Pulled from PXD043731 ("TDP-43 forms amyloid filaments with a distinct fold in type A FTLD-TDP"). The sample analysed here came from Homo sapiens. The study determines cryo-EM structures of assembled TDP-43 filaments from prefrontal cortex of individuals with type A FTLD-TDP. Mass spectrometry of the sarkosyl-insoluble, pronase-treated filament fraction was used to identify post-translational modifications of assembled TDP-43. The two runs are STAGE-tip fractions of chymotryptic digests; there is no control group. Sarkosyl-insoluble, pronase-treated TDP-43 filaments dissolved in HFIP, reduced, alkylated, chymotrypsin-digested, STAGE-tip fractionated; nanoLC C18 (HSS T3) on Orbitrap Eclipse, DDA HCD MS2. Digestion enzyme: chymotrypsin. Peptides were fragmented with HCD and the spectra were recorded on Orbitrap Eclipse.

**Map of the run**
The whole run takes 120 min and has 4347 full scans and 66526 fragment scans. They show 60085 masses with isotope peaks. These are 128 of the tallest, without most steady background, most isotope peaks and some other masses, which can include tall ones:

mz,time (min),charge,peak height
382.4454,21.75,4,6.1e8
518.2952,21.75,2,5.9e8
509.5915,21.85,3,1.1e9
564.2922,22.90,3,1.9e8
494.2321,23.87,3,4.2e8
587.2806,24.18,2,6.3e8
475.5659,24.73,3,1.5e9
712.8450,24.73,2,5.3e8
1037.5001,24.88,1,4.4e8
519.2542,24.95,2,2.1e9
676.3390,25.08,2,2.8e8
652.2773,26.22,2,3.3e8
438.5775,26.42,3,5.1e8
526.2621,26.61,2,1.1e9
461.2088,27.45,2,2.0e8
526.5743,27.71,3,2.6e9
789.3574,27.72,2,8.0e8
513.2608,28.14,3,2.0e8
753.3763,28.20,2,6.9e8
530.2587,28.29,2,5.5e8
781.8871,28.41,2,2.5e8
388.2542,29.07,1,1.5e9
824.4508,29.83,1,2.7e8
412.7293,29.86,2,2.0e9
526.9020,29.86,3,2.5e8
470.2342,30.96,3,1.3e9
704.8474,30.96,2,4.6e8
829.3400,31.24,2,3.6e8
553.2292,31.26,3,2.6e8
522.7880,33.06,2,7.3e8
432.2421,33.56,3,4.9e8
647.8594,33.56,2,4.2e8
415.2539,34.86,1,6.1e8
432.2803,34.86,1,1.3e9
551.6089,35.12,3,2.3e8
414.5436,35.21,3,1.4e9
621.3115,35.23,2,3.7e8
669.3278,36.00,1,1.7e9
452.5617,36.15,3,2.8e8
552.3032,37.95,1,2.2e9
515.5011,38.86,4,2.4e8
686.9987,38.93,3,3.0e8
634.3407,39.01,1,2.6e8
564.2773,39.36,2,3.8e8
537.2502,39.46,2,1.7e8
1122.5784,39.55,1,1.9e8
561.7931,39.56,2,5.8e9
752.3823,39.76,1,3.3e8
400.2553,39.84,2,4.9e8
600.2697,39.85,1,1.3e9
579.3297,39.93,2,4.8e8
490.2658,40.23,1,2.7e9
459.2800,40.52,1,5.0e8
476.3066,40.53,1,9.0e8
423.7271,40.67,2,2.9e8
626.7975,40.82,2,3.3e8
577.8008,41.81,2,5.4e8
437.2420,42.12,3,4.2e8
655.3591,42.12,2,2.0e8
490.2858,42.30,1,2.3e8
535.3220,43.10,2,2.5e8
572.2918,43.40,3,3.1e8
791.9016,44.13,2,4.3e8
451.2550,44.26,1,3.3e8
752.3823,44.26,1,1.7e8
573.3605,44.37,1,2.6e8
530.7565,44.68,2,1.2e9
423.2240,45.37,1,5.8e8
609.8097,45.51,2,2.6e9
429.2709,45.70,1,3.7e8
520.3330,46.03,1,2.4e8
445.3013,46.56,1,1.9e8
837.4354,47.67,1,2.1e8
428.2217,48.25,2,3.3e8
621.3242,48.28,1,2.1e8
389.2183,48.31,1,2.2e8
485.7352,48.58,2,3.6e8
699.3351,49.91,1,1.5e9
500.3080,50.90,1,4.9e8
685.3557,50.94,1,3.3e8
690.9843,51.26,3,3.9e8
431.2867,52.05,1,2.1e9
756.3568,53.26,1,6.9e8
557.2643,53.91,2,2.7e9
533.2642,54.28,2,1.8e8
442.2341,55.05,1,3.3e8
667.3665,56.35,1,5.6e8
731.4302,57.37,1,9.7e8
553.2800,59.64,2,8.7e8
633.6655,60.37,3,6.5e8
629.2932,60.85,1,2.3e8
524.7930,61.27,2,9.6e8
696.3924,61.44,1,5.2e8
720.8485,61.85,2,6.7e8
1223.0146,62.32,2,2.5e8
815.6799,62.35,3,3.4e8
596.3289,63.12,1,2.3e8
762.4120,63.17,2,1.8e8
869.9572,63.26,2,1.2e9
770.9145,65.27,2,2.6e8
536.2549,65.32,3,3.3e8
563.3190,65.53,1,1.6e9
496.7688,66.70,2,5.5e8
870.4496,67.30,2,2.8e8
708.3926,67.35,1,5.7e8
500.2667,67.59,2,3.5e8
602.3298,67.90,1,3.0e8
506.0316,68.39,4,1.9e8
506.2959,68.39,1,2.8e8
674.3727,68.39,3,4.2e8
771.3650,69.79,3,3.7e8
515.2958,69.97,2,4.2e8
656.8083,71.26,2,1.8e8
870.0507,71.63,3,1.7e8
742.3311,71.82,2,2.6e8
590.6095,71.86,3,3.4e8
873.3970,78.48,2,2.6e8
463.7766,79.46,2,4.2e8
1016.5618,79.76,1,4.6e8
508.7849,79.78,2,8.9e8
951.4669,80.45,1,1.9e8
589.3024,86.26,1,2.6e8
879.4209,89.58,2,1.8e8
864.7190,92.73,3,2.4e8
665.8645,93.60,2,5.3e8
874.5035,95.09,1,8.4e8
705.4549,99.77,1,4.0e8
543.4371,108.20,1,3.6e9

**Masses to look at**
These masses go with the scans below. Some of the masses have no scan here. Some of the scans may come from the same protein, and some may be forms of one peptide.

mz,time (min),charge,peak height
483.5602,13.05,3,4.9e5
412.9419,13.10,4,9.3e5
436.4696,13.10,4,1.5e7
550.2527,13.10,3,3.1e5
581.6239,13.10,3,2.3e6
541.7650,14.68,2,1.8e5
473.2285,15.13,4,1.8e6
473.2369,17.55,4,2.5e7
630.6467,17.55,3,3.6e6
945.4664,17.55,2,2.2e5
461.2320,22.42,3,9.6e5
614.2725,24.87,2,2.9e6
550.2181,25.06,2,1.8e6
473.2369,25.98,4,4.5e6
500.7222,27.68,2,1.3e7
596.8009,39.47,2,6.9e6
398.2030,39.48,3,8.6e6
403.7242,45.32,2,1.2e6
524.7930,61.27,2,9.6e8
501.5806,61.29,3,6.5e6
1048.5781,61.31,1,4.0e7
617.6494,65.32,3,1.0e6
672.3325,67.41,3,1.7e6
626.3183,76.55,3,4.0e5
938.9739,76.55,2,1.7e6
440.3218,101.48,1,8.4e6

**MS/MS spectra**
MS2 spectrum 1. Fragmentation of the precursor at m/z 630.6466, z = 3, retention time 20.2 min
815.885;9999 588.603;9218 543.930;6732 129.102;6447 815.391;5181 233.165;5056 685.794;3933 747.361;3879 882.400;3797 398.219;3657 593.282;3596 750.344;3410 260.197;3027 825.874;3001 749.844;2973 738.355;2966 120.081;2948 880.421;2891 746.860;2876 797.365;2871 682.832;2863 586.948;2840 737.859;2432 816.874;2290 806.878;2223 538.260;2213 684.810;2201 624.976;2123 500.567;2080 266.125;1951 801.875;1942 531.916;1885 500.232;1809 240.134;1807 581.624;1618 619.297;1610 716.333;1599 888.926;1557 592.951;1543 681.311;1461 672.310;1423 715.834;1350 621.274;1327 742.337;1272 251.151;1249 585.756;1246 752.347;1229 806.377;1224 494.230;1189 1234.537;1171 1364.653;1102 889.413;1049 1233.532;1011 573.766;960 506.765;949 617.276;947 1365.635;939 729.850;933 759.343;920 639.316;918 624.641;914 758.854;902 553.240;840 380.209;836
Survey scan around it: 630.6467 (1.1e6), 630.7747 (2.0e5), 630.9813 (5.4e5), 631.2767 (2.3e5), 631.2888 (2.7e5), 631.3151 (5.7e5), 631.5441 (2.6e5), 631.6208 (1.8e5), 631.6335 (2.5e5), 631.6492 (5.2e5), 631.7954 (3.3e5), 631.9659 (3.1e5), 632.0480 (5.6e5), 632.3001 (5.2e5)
Matches:
1) FLHQSHEEREHAEKL: high
Fragment assignments: immonium F at 120.081 | a2 at 233.165 | y2 at 260.197 | b3-H2O at 380.209 | b3 at 398.219 | y13 3+ at 543.930 | y14 3+ at 581.624 | precursor-H2O 3+ at 624.641 | precursor-NH3 3+ at 624.976 | y10 2+ at 639.316 | y11 2+ at 682.832 | b11 2+ at 715.834 | b11 2+ M+1 at 716.333 | y12-H2O 2+ at 737.859 | y12-NH3 2+ at 738.355 | y12 2+ at 746.860 | y12 2+ M+1 at 747.361 | y13 2+ at 815.391 | y13 2+ M+1 at 815.885 | y11 at 1364.653

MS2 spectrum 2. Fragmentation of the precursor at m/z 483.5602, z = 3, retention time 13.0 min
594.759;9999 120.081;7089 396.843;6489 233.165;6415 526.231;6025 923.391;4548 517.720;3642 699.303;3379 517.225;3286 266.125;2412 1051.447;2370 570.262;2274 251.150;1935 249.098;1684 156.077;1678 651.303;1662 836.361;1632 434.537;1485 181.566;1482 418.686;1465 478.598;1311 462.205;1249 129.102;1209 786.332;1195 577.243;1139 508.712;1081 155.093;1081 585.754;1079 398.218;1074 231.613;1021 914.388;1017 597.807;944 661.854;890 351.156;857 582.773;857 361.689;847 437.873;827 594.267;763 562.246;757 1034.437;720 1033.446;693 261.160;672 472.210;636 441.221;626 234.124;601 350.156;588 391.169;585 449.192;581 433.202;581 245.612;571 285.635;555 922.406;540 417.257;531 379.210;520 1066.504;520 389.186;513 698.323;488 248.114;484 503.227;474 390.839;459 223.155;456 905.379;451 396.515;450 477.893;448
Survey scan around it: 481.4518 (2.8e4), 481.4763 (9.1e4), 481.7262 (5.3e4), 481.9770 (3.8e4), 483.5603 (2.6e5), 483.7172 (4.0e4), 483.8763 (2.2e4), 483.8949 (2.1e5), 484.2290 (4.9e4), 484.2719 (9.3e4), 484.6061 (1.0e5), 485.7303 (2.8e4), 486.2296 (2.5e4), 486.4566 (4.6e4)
Relative to scan 1, the neutral mass is about 441.26 Da lighter. The peaks in common include scan 1's b3. Moved by the same mass, divided by the ion's charge: scan 1's y10 2+ to 418.686 (y6 2+ here), y11 to 923.391 (y7 here), y11 2+ to 462.205 (y7 2+ here), y12 2+ to 526.231 (y8 2+ here), y13 2+ to 594.759 (y9 2+ here).
Matches:
1) FLHQSHEEREH: very high
Fragment assignments: immonium F at 120.081 | y1 at 156.077 | internal LH-CO at 223.155 | a2 at 233.165 | internal LH at 251.150 | b2 at 261.160 | internal HQ at 266.125 | y4 2+ at 285.635 | y5 2+ at 350.156 | y8 3+ at 351.156 | internal LHQ at 379.210 | y9 3+ at 396.843 | b3 at 398.218 | y6 2+ at 418.686 | y10 3+ at 434.537 | y3 at 441.221 | y7 2+ at 462.205 | y8-H2O 2+ at 517.225 | y8-NH3 2+ at 517.720 | y8 2+ at 526.231 | y4 at 570.262 | b9 2+ at 582.773 | y9-H2O 2+ at 585.754 | y9 2+ at 594.759 | y10 2+ at 651.303 | y5 at 699.303 | y6 at 836.361 | y7-H2O at 905.379 | y7 at 923.391 | y8-H2O at 1033.446 | y8-NH3 at 1034.437 | y8 at 1051.447

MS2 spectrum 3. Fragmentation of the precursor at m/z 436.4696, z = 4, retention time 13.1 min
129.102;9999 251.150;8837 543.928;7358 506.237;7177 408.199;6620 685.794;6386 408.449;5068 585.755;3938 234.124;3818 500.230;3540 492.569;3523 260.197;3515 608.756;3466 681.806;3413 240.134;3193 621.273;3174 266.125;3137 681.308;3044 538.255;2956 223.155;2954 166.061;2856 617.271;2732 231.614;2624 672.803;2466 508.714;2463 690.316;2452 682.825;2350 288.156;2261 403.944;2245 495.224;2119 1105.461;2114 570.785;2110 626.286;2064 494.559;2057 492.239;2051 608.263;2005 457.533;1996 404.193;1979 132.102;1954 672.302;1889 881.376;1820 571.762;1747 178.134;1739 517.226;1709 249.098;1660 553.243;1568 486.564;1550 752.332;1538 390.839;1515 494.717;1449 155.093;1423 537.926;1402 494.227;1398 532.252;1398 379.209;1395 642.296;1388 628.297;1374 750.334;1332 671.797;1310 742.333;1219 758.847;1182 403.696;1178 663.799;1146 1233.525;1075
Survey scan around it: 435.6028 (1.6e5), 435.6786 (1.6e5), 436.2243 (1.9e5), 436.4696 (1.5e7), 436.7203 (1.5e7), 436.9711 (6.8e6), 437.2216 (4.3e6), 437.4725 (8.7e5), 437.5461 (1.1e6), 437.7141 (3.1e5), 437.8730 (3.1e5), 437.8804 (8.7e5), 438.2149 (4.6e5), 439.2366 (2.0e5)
Against scan 1, the neutral mass is about 147.07 Da lighter. The peaks in common include scan 1's y2, y11 2+ and y13 3+. Shifted by that mass, divided by the ion's charge: scan 1's b3 to 251.150 (b2 here), b11 2+ to 642.296 (b10 2+ here).
Matches:
1) LHQSHEEREHAEKL: very high
Fragment assignments: y1 at 132.102 | a2 at 223.155 | b2 at 251.150 | y2 at 260.197 | b3 at 379.209 | y13 4+ at 408.199 | y13 4+ M+1 at 408.449 | b12 3+ at 495.224 | b13 3+ at 537.926 | y13 3+ at 543.928 | y9 2+ at 570.785 | b10 2+ at 642.296 | y11 2+ at 682.825 | b12 2+ at 742.333

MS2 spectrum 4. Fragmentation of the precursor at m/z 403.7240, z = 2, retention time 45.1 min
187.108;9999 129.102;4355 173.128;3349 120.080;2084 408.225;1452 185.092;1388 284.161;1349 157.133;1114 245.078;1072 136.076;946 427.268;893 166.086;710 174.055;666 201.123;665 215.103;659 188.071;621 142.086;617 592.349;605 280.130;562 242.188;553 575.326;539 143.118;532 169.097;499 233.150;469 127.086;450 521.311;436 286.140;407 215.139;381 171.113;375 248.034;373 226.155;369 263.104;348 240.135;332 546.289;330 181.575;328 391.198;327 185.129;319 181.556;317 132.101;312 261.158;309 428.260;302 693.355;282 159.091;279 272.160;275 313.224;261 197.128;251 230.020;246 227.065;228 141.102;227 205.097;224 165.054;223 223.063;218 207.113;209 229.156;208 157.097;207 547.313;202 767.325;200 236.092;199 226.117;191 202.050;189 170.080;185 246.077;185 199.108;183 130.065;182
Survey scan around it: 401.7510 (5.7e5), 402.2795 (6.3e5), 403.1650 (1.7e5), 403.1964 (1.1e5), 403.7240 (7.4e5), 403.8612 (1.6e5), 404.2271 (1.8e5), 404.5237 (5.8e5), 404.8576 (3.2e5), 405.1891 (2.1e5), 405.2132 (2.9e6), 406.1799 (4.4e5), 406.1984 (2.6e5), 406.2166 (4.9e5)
Matches:
1) DVALKNF: very high
Fragment assignments: immonium F at 120.080 | y1 at 166.086 | a2 at 187.108 | b2 at 215.103 | y4 2+ at 261.158 | y2-NH3 at 263.104 | y2 at 280.130 | b3 at 286.140 | internal ALK at 313.224 | y3-NH3 at 391.198 | y3 at 408.225 | internal ALKN at 427.268 | y4 at 521.311 | y5-NH3 at 575.326 | y5 at 592.349

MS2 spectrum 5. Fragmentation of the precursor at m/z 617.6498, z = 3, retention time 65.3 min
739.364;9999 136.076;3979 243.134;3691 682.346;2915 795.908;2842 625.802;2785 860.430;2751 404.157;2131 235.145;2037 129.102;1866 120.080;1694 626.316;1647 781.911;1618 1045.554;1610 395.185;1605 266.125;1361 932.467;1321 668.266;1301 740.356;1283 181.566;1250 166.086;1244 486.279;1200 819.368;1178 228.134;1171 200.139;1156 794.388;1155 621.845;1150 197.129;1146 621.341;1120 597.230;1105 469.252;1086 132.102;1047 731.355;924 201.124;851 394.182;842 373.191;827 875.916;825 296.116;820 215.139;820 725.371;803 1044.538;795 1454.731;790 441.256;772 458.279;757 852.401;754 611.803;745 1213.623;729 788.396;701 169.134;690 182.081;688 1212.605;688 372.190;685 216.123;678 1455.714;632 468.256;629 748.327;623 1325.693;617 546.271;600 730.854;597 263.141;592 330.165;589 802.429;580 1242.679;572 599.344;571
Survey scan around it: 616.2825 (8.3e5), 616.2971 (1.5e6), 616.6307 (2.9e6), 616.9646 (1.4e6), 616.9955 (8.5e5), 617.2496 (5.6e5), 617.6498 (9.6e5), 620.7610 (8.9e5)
Matches:
1) HQDSEAAINRQINLEL: very high
Fragment assignments: y1 at 132.102 | y2-H2O at 243.134 | b2 at 266.125 | b5 at 597.230 | b11 2+ at 625.802 | b6 at 668.266 | b12 2+ at 682.346 | b13-NH3 2+ at 730.854 | b13-NH3 2+ M+1 at 731.355 | b13 2+ at 739.364 | b14 2+ at 795.908 | b8 at 852.401 | b15 2+ at 860.430

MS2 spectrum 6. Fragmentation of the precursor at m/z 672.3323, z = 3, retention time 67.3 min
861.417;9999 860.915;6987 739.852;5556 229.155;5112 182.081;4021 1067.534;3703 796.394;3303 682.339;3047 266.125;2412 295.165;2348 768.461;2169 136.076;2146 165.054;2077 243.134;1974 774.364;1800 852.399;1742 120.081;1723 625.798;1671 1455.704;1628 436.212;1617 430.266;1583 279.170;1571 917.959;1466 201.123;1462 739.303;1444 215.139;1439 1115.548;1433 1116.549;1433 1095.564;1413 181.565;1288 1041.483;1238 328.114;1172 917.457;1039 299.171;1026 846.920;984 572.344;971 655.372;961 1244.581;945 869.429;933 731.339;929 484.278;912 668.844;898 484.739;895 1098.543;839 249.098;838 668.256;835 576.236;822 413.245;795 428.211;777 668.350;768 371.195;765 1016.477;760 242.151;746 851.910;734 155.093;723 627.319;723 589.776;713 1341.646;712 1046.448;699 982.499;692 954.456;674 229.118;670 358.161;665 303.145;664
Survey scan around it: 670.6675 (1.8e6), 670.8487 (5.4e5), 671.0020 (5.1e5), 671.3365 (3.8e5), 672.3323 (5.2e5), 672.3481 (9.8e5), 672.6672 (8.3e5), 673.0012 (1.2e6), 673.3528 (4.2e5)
Relative to scan 5, this peptide measures about 164.05 Da heavier. The peaks in common include scan 5's b2, b11 2+ and b12 2+.
Matches:
1) HQDSEAAINRQIN(deam)LELY: very high
Fragment assignments: immonium Y at 136.076 | y1 at 182.081 | b2-NH3 at 249.098 | b2 at 266.125 | y2 at 295.165 | internal AIN at 299.171 | internal N(deam)LE at 358.161 | b11 2+ at 625.798 | b12 2+ at 682.339 | b13-NH3 2+ at 731.339 | b7 at 739.303 | b13 2+ at 739.852 | b14 2+ at 796.394 | b15-H2O 2+ at 851.910 | b15 2+ at 860.915 | b15 2+ M+1 at 861.417 | b16 2+ at 917.457 | b16 2+ M+1 at 917.959

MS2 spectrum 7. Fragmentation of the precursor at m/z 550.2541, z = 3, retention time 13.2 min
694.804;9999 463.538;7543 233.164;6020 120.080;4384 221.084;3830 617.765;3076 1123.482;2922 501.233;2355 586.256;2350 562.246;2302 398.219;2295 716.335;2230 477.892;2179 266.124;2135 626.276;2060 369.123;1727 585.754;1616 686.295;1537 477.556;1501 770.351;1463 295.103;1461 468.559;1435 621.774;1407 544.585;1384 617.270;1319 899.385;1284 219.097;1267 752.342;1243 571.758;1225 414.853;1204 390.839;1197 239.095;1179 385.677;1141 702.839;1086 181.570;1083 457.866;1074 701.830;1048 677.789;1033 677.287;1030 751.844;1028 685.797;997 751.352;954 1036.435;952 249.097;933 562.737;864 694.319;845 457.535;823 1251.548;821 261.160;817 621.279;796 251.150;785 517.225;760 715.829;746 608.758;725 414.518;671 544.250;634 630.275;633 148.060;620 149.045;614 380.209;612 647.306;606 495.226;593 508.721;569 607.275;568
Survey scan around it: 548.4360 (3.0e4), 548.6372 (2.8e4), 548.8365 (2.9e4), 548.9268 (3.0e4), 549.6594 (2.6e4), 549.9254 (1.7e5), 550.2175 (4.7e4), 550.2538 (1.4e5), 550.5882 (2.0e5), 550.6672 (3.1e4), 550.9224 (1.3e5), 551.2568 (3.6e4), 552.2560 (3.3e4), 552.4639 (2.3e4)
Against scan 2, this peptide measures about 200.08 Da heavier. The peaks in common include that scan's b2 and b3. Shifted by that mass, divided by the ion's charge: scan 2's y4 to 770.351 (y6 here), y4 2+ to 385.677 (y6 2+ here), y5 to 899.385 (y7 here), y6 to 1036.435 (y8 here), y7 to 1123.482 (y9 here).
Matches:
1) FLHQSHEEREHAE: very high
Fragment assignments: immonium F at 120.080 | y1 at 148.060 | y2 at 219.097 | a2 at 233.164 | internal LH at 251.150 | b2 at 261.160 | internal HQ at 266.124 | b3-H2O at 380.209 | y6 2+ at 385.677 | b3 at 398.219 | y11 3+ at 463.538 | y12 3+ at 501.233 | precursor-H2O 3+ at 544.250 | precursor-NH3 3+ at 544.585 | y9 2+ at 562.246 | y10-H2O 2+ at 617.270 | y10-NH3 2+ at 617.765 | y10 2+ at 626.276 | b10 2+ at 647.306 | y11-H2O 2+ at 685.797 | y11-NH3 2+ at 686.295 | y11 2+ at 694.804 | b11 2+ at 715.829 | b12 2+ at 751.352 | y6-H2O at 752.342 | y6 at 770.351 | y7 at 899.385 | y8 at 1036.435 | y9 at 1123.482 | y10 at 1251.548

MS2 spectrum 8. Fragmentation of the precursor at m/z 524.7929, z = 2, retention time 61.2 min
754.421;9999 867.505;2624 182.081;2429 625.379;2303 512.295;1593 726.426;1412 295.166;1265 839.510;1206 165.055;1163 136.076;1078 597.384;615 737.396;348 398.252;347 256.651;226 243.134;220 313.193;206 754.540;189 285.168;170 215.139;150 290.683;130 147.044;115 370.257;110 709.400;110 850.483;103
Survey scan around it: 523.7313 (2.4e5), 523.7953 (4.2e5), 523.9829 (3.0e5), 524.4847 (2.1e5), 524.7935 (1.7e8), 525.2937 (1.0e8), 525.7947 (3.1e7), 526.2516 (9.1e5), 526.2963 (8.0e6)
Against scan 6, the neutral mass is about 966.40 Da lighter. Recurring here: scan 6's y1 and y2. Shifted by that mass, divided by the ion's charge: that scan's b13 2+ to 256.651 (b4 2+ here), b14 2+ to 313.193 (b5 2+ here).
Matches:
1) RQINLELY: very high
Fragment assignments: immonium Y at 136.076 | y1 at 182.081 | internal LE-CO at 215.139 | internal LE at 243.134 | b4 2+ at 256.651 | b2 at 285.168 | y2 at 295.166 | b5 2+ at 313.193 | a3 at 370.257 | b3 at 398.252 | b4 at 512.295 | a5 at 597.384 | b5 at 625.379 | a6 at 726.426 | b6-NH3 at 737.396 | b6 at 754.421 | a7 at 839.510 | b7-NH3 at 850.483 | b7 at 867.505

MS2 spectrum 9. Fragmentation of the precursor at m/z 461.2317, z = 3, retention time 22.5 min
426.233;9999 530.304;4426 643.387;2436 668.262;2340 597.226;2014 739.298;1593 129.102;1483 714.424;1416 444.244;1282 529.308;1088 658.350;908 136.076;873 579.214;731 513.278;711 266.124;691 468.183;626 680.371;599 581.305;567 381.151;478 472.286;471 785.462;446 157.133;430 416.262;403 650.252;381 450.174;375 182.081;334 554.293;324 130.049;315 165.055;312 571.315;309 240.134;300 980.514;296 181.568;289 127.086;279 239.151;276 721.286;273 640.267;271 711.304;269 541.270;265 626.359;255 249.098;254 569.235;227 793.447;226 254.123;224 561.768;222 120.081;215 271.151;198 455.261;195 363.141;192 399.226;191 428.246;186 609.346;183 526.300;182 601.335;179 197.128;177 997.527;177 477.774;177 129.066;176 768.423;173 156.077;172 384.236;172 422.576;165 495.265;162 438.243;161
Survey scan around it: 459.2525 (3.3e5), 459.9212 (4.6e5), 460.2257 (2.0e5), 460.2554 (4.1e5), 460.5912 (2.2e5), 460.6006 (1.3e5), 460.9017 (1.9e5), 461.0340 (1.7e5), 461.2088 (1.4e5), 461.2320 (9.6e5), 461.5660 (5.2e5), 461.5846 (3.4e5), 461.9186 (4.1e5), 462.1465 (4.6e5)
Compared with scan 5, the neutral mass is about 469.25 Da lighter. Shared peaks include that scan's b2, b5 and b6.
Matches:
1) HQDSEAAINRQI: very high
Fragment assignments: b2-NH3 at 249.098 | b2 at 266.124 | internal NR at 271.151 | b3-H2O at 363.141 | b3 at 381.151 | internal INR at 384.236 | y3 at 416.262 | b4-H2O at 450.174 | b4 at 468.183 | y4-NH3 at 513.278 | y4 at 530.304 | b10 2+ at 561.768 | b5-H2O at 579.214 | b5 at 597.226 | y5-NH3 at 626.359 | a6 at 640.267 | y5 at 643.387 | b6-H2O at 650.252 | b6 at 668.262 | a7 at 711.304 | y6 at 714.424 | b7-H2O at 721.286 | b7 at 739.298 | y7 at 785.462

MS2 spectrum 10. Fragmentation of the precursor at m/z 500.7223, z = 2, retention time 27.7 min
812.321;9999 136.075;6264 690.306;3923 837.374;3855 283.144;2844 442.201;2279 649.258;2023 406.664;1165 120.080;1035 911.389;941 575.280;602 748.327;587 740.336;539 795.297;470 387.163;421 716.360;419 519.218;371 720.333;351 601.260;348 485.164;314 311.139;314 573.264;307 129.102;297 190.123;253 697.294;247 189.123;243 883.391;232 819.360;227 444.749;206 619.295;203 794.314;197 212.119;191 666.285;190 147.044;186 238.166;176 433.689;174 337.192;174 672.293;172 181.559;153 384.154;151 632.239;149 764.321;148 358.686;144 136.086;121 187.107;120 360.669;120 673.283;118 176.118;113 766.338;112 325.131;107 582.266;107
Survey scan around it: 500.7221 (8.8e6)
Matches:
1) YFDRDDVA: very high
Fragment assignments: immonium F at 120.080 | immonium Y at 136.075 | y2 at 189.123 | a2 at 283.144 | b2 at 311.139 | internal DRD at 387.163 | b6 2+ at 406.664 | y5 at 575.280 | b4 at 582.266 | y6-H2O at 672.293 | y6-NH3 at 673.283 | y6 at 690.306 | b5 at 697.294 | b6-H2O at 794.314 | b6-NH3 at 795.297 | b6 at 812.321 | y7-H2O at 819.360 | y7 at 837.374 | a7 at 883.391 | b7 at 911.389

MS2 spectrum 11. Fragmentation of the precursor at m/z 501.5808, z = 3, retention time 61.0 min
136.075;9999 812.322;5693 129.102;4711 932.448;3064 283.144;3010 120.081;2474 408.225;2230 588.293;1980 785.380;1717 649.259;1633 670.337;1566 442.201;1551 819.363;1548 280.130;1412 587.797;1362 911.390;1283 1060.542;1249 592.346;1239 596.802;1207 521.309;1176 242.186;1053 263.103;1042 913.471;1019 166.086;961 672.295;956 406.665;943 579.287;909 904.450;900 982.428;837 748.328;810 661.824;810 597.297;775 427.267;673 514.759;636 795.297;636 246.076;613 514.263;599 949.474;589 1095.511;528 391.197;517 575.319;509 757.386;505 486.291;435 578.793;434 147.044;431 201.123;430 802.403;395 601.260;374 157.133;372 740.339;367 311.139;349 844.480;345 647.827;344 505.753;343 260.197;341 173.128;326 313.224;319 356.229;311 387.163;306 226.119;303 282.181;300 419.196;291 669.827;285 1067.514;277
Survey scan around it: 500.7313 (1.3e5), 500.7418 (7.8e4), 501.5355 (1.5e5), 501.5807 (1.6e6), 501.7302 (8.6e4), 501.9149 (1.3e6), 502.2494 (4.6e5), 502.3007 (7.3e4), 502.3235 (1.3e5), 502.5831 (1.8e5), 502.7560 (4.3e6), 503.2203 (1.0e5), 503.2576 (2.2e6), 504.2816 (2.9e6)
Compared with scan 10, the neutral mass is about 502.29 Da heavier. The peaks in common include scan 10's b2, b6, b6 2+ and b7.
Matches:
1) YFDRDDVALKNF: very high
Fragment assignments: immonium F at 120.081 | immonium Y at 136.075 | y1 at 166.086 | internal LK at 242.186 | y2-NH3 at 263.103 | y2 at 280.130 | a2 at 283.144 | b2 at 311.139 | internal ALK at 313.224 | internal LKN at 356.229 | internal DRD at 387.163 | y3-NH3 at 391.197 | b6 2+ at 406.665 | y3 at 408.225 | internal ALKN at 427.267 | y4 at 521.309 | y5-NH3 at 575.319 | y10-H2O 2+ at 587.797 | y10-NH3 2+ at 588.293 | y5 at 592.346 | y10 2+ at 596.802 | y11-NH3 2+ at 661.824 | y11 2+ at 670.337 | b6-NH3 at 795.297 | b6 at 812.322 | y8-NH3 at 904.450 | b7 at 911.390 | b8 at 982.428 | y9-NH3 at 1060.542 | a9 at 1067.514 | b9 at 1095.511

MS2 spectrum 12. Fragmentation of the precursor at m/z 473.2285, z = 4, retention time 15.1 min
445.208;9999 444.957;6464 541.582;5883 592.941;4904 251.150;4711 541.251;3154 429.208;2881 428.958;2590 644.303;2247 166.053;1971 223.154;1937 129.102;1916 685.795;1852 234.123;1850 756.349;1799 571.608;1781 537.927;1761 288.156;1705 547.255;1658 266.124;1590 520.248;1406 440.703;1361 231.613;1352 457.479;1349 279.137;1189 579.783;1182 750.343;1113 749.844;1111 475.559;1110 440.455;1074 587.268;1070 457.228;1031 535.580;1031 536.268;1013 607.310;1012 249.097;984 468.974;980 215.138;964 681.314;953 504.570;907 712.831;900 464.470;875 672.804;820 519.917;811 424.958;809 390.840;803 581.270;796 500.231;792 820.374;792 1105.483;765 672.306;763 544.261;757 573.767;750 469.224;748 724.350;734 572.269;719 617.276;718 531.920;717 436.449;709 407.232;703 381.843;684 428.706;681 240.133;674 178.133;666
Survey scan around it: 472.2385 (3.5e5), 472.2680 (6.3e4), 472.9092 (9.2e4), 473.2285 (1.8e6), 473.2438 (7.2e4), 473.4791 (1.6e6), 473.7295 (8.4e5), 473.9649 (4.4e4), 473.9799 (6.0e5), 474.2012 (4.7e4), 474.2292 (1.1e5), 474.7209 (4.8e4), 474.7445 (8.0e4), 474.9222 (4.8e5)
Relative to scan 3, the neutral mass is about 147.04 Da heavier. Recurring here: that scan's b2 and b13 3+. Moved by the same mass, divided by the ion's charge: that scan's y1 to 279.137 (y2 here), y2 to 407.232 (y3 here), y9 2+ to 644.303 (y10 2+ here), y11 2+ to 756.349 (y12 2+ here), y13 3+ to 592.941 (y14 3+ here).
Matches:
1) LHQSHEEREHAEKLM(ox): very high
Fragment assignments: y1 at 166.053 | y2-CH4SO at 215.138 | a2 at 223.154 | b2 at 251.150 | y2 at 279.137 | y3 at 407.232 | y14 4+ at 444.957 | y14 4+ M+1 at 445.208 | precursor-CH4SO 4+ at 457.228 | precursor-CH4SO 4+ M+1 at 457.479 | precursor-NH3 4+ at 468.974 | precursor-NH3 4+ M+1 at 469.224 | y11 3+ at 475.559 | y12 3+ at 504.570 | y4 at 536.268 | b13 3+ at 537.927 | y13 3+ at 547.255 | b9 2+ at 573.767 | y9 2+ at 579.783 | y14 3+ at 592.941 | y5 at 607.310 | y10 2+ at 644.303 | y11 2+ at 712.831 | y12-CH4SO 2+ at 724.350 | y12 2+ at 756.349 | y13 2+ at 820.374

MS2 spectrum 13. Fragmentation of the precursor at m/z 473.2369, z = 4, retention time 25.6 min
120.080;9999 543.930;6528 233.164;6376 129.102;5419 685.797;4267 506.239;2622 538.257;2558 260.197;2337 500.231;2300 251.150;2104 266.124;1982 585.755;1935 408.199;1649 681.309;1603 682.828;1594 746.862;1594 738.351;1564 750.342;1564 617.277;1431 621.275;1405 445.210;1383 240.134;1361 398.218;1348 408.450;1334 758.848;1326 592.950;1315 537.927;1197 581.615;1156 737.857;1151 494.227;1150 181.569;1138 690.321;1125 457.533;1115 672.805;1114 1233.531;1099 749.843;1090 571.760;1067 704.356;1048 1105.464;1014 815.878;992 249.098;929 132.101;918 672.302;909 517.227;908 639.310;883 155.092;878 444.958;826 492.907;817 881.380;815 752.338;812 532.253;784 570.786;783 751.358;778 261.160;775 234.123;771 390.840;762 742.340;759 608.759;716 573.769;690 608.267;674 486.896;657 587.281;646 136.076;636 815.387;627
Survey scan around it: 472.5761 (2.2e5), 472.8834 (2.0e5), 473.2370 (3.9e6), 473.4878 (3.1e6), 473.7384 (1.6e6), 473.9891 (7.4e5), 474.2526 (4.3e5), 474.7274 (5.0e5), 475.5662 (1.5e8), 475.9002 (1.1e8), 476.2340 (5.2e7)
The same neutral mass as scan 1, at another charge, but 5 min later. Shared peaks include that scan's b3, y2, y10 2+, y11 2+, y12 2+, y13 2+, y13 3+ and y14 3+.
Matches:
1) FLHQSHEEREHAEKL: very high
Fragment assignments: immonium F at 120.080 | y1 at 132.101 | a2 at 233.164 | y2 at 260.197 | b2 at 261.160 | b3 at 398.218 | y13 4+ at 408.199 | y13 4+ M+1 at 408.450 | y13 3+ at 543.930 | y9 2+ at 570.786 | b9-H2O 2+ at 573.769 | y14 3+ at 581.615 | y10 2+ at 639.310 | y11 2+ at 682.828 | y12-H2O 2+ at 737.857 | y12-NH3 2+ at 738.351 | b12-H2O 2+ at 742.340 | y12 2+ at 746.862 | b12 2+ at 751.358 | y13 2+ at 815.387 | b13 2+ at 815.878

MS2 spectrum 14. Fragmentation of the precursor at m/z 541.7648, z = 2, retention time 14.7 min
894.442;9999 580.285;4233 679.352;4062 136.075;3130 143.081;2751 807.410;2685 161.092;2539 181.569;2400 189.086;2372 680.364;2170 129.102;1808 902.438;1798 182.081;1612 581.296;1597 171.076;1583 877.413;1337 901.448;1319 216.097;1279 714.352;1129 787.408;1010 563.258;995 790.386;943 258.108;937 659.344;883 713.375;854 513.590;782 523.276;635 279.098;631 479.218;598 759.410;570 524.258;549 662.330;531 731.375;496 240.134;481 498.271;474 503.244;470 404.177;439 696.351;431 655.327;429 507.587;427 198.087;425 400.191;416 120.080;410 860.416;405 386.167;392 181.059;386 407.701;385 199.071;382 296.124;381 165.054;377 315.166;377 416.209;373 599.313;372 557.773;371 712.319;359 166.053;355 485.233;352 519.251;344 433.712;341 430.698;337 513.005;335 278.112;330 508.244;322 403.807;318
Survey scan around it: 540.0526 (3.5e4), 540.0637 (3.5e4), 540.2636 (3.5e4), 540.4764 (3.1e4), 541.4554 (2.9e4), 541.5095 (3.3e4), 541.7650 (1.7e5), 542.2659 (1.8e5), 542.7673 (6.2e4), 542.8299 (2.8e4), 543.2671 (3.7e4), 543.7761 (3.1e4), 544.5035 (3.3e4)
Matches:
1) STSQVRQNY: very high
Fragment assignments: immonium Y at 136.075 | a2 at 161.092 | b2-H2O at 171.076 | y1 at 182.081 | b2 at 189.086 | internal SQ-H2O at 198.087 | internal SQ at 216.097 | b3-H2O at 258.108 | y2-H2O at 278.112 | y2-NH3 at 279.098 | y2 at 296.124 | internal SQV at 315.166 | b4-H2O at 386.167 | b4 at 404.177 | b5-H2O at 485.233 | b5 at 503.244 | y4-NH3 at 563.258 | y4 at 580.285 | b6 at 659.344 | y5-NH3 at 662.330 | y5 at 679.352 | a7 at 759.410 | b7 at 787.408 | y6-NH3 at 790.386 | y6 at 807.410 | y7-NH3 at 877.413 | y7 at 894.442 | b8 at 901.448

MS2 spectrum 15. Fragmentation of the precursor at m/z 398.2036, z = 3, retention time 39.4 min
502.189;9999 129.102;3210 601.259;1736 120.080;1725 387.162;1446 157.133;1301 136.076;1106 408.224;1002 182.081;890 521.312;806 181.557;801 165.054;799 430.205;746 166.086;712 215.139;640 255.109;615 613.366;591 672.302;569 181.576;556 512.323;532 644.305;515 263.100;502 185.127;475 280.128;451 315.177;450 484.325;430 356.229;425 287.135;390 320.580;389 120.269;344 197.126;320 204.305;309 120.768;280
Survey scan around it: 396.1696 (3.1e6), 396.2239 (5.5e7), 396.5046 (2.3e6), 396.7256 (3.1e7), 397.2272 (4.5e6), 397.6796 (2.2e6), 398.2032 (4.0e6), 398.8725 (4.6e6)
Compared with scan 11, the neutral mass is about 310.13 Da lighter. The peaks in common include that scan's y1, y2, y3 and y4. Shifted by that mass: scan 11's b6 to 502.189 (b4 here), b7 to 601.259 (b5 here), b8 to 672.302 (b6 here).
Matches:
1) DRDDVALKNF: very high
Fragment assignments: immonium F at 120.080 | internal AL-CO at 157.133 | y1 at 166.086 | internal AL at 185.127 | b2-NH3 at 255.109 | y2-NH3 at 263.100 | y2 at 280.128 | internal LKN at 356.229 | b3 at 387.162 | y3 at 408.224 | b4 at 502.189 | y4 at 521.312 | b5 at 601.259 | a6 at 644.305 | b6 at 672.302

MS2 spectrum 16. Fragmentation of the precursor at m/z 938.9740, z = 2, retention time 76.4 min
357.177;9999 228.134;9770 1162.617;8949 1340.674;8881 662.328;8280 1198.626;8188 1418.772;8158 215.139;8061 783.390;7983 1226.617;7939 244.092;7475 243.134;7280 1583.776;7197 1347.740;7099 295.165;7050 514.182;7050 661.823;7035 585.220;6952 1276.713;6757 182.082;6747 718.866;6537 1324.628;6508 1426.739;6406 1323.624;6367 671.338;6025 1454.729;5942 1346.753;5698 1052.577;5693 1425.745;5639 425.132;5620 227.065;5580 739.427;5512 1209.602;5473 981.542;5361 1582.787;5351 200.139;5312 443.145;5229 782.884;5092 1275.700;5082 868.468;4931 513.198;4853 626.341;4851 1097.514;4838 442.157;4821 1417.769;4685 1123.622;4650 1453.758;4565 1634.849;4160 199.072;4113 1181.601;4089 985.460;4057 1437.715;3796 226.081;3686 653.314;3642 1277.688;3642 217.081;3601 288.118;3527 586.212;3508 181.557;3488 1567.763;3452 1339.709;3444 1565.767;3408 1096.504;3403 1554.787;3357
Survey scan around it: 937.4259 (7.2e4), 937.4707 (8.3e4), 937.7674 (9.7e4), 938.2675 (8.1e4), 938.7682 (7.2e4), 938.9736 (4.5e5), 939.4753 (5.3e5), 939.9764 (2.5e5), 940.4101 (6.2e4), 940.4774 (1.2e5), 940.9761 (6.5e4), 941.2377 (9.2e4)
Compared with scan 8, the neutral mass is about 828.36 Da heavier. Recurring here: that scan's y1 and y2. Moved by the same mass: scan 8's b3 to 1226.617 (b11 here), b4 to 1340.674 (b12 here), b5 to 1453.758 (b13 here), b6 to 1582.787 (b14 here).
Matches:
1) QDSEAAINRQINLELY: very high
Fragment assignments: y1 at 182.082 | internal SE-H2O at 199.072 | internal IN-CO at 200.139 | internal LE-CO at 215.139 | internal SE at 217.081 | b2-H2O at 226.081 | b2-NH3 at 227.065 | internal IN at 228.134 | internal LE at 243.134 | b2 at 244.092 | internal SEA at 288.118 | y2 at 295.165 | internal NLE at 357.177 | b4-H2O at 442.157 | b4-NH3 at 443.145 | b5-H2O at 513.198 | b5-NH3 at 514.182 | b6-NH3 at 585.220 | b12-H2O 2+ at 661.823 | b12-NH3 2+ at 662.328 | b13-NH3 2+ at 718.866 | b14-H2O 2+ at 782.884 | b14-NH3 2+ at 783.390 | b9 at 985.460 | b10-NH3 at 1096.504 | y9 at 1162.617 | a11 at 1198.626 | b11-NH3 at 1209.602 | b11 at 1226.617 | y10 at 1275.700 | y10 M+1 at 1276.713 | b12-NH3 at 1323.624 | b12-NH3 M+1 at 1324.628 | b12 at 1340.674 | y11 at 1346.753 | y12 at 1417.769 | a13 at 1425.745 | a13 M+1 at 1426.739 | b13 at 1453.758 | a14 at 1554.787 | b14-NH3 at 1565.767 | b14 at 1582.787

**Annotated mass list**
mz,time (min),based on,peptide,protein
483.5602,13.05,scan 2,FLHQSHEEREH,FTH1
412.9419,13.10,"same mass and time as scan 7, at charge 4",FLHQSHEEREHAE,FTH1
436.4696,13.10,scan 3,LHQSHEEREHAEKL,FTH1
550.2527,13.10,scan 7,FLHQSHEEREHAE,FTH1
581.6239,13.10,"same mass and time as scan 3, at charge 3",LHQSHEEREHAEKL,FTH1
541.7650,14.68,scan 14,STSQVRQNY,FTH1
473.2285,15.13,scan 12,LHQSHEEREHAEKLM(ox),FTH1
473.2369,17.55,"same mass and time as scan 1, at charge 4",FLHQSHEEREHAEKL,FTH1
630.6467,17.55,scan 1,FLHQSHEEREHAEKL,FTH1
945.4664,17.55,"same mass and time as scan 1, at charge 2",FLHQSHEEREHAEKL,FTH1
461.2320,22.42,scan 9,HQDSEAAINRQI,FTH1
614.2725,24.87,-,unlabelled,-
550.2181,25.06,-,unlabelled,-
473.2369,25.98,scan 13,FLHQSHEEREHAEKL,FTH1
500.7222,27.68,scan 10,YFDRDDVA,FTH1 (or a close relative)
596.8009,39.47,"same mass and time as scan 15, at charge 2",DRDDVALKNF,FTH1
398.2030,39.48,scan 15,DRDDVALKNF,FTH1
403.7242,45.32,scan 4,DVALKNF,FTH1
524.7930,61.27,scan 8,RQINLELY,FTH1 (or a close relative)
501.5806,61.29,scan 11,YFDRDDVALKNF,FTH1
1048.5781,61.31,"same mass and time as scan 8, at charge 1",RQINLELY,FTH1 (or a close relative)
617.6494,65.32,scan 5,HQDSEAAINRQINLEL,FTH1
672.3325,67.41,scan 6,HQDSEAAINRQIN(deam)LELY,FTH1
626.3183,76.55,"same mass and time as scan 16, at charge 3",QDSEAAINRQINLELY,FTH1
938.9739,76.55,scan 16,QDSEAAINRQINLELY,FTH1
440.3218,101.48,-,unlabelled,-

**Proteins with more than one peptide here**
- Scans 1, 2, 3, 4, 5, 6, 7, 8, 9, 10, 11, 12, 13, 14, 15 and 16: 15 peptides of Ferritin heavy chain (FTH1, P02794). These scans cover residues 5-30, 41-52 and 56-71 of its 183 residues. 2 of the peptides could also come from a close relative.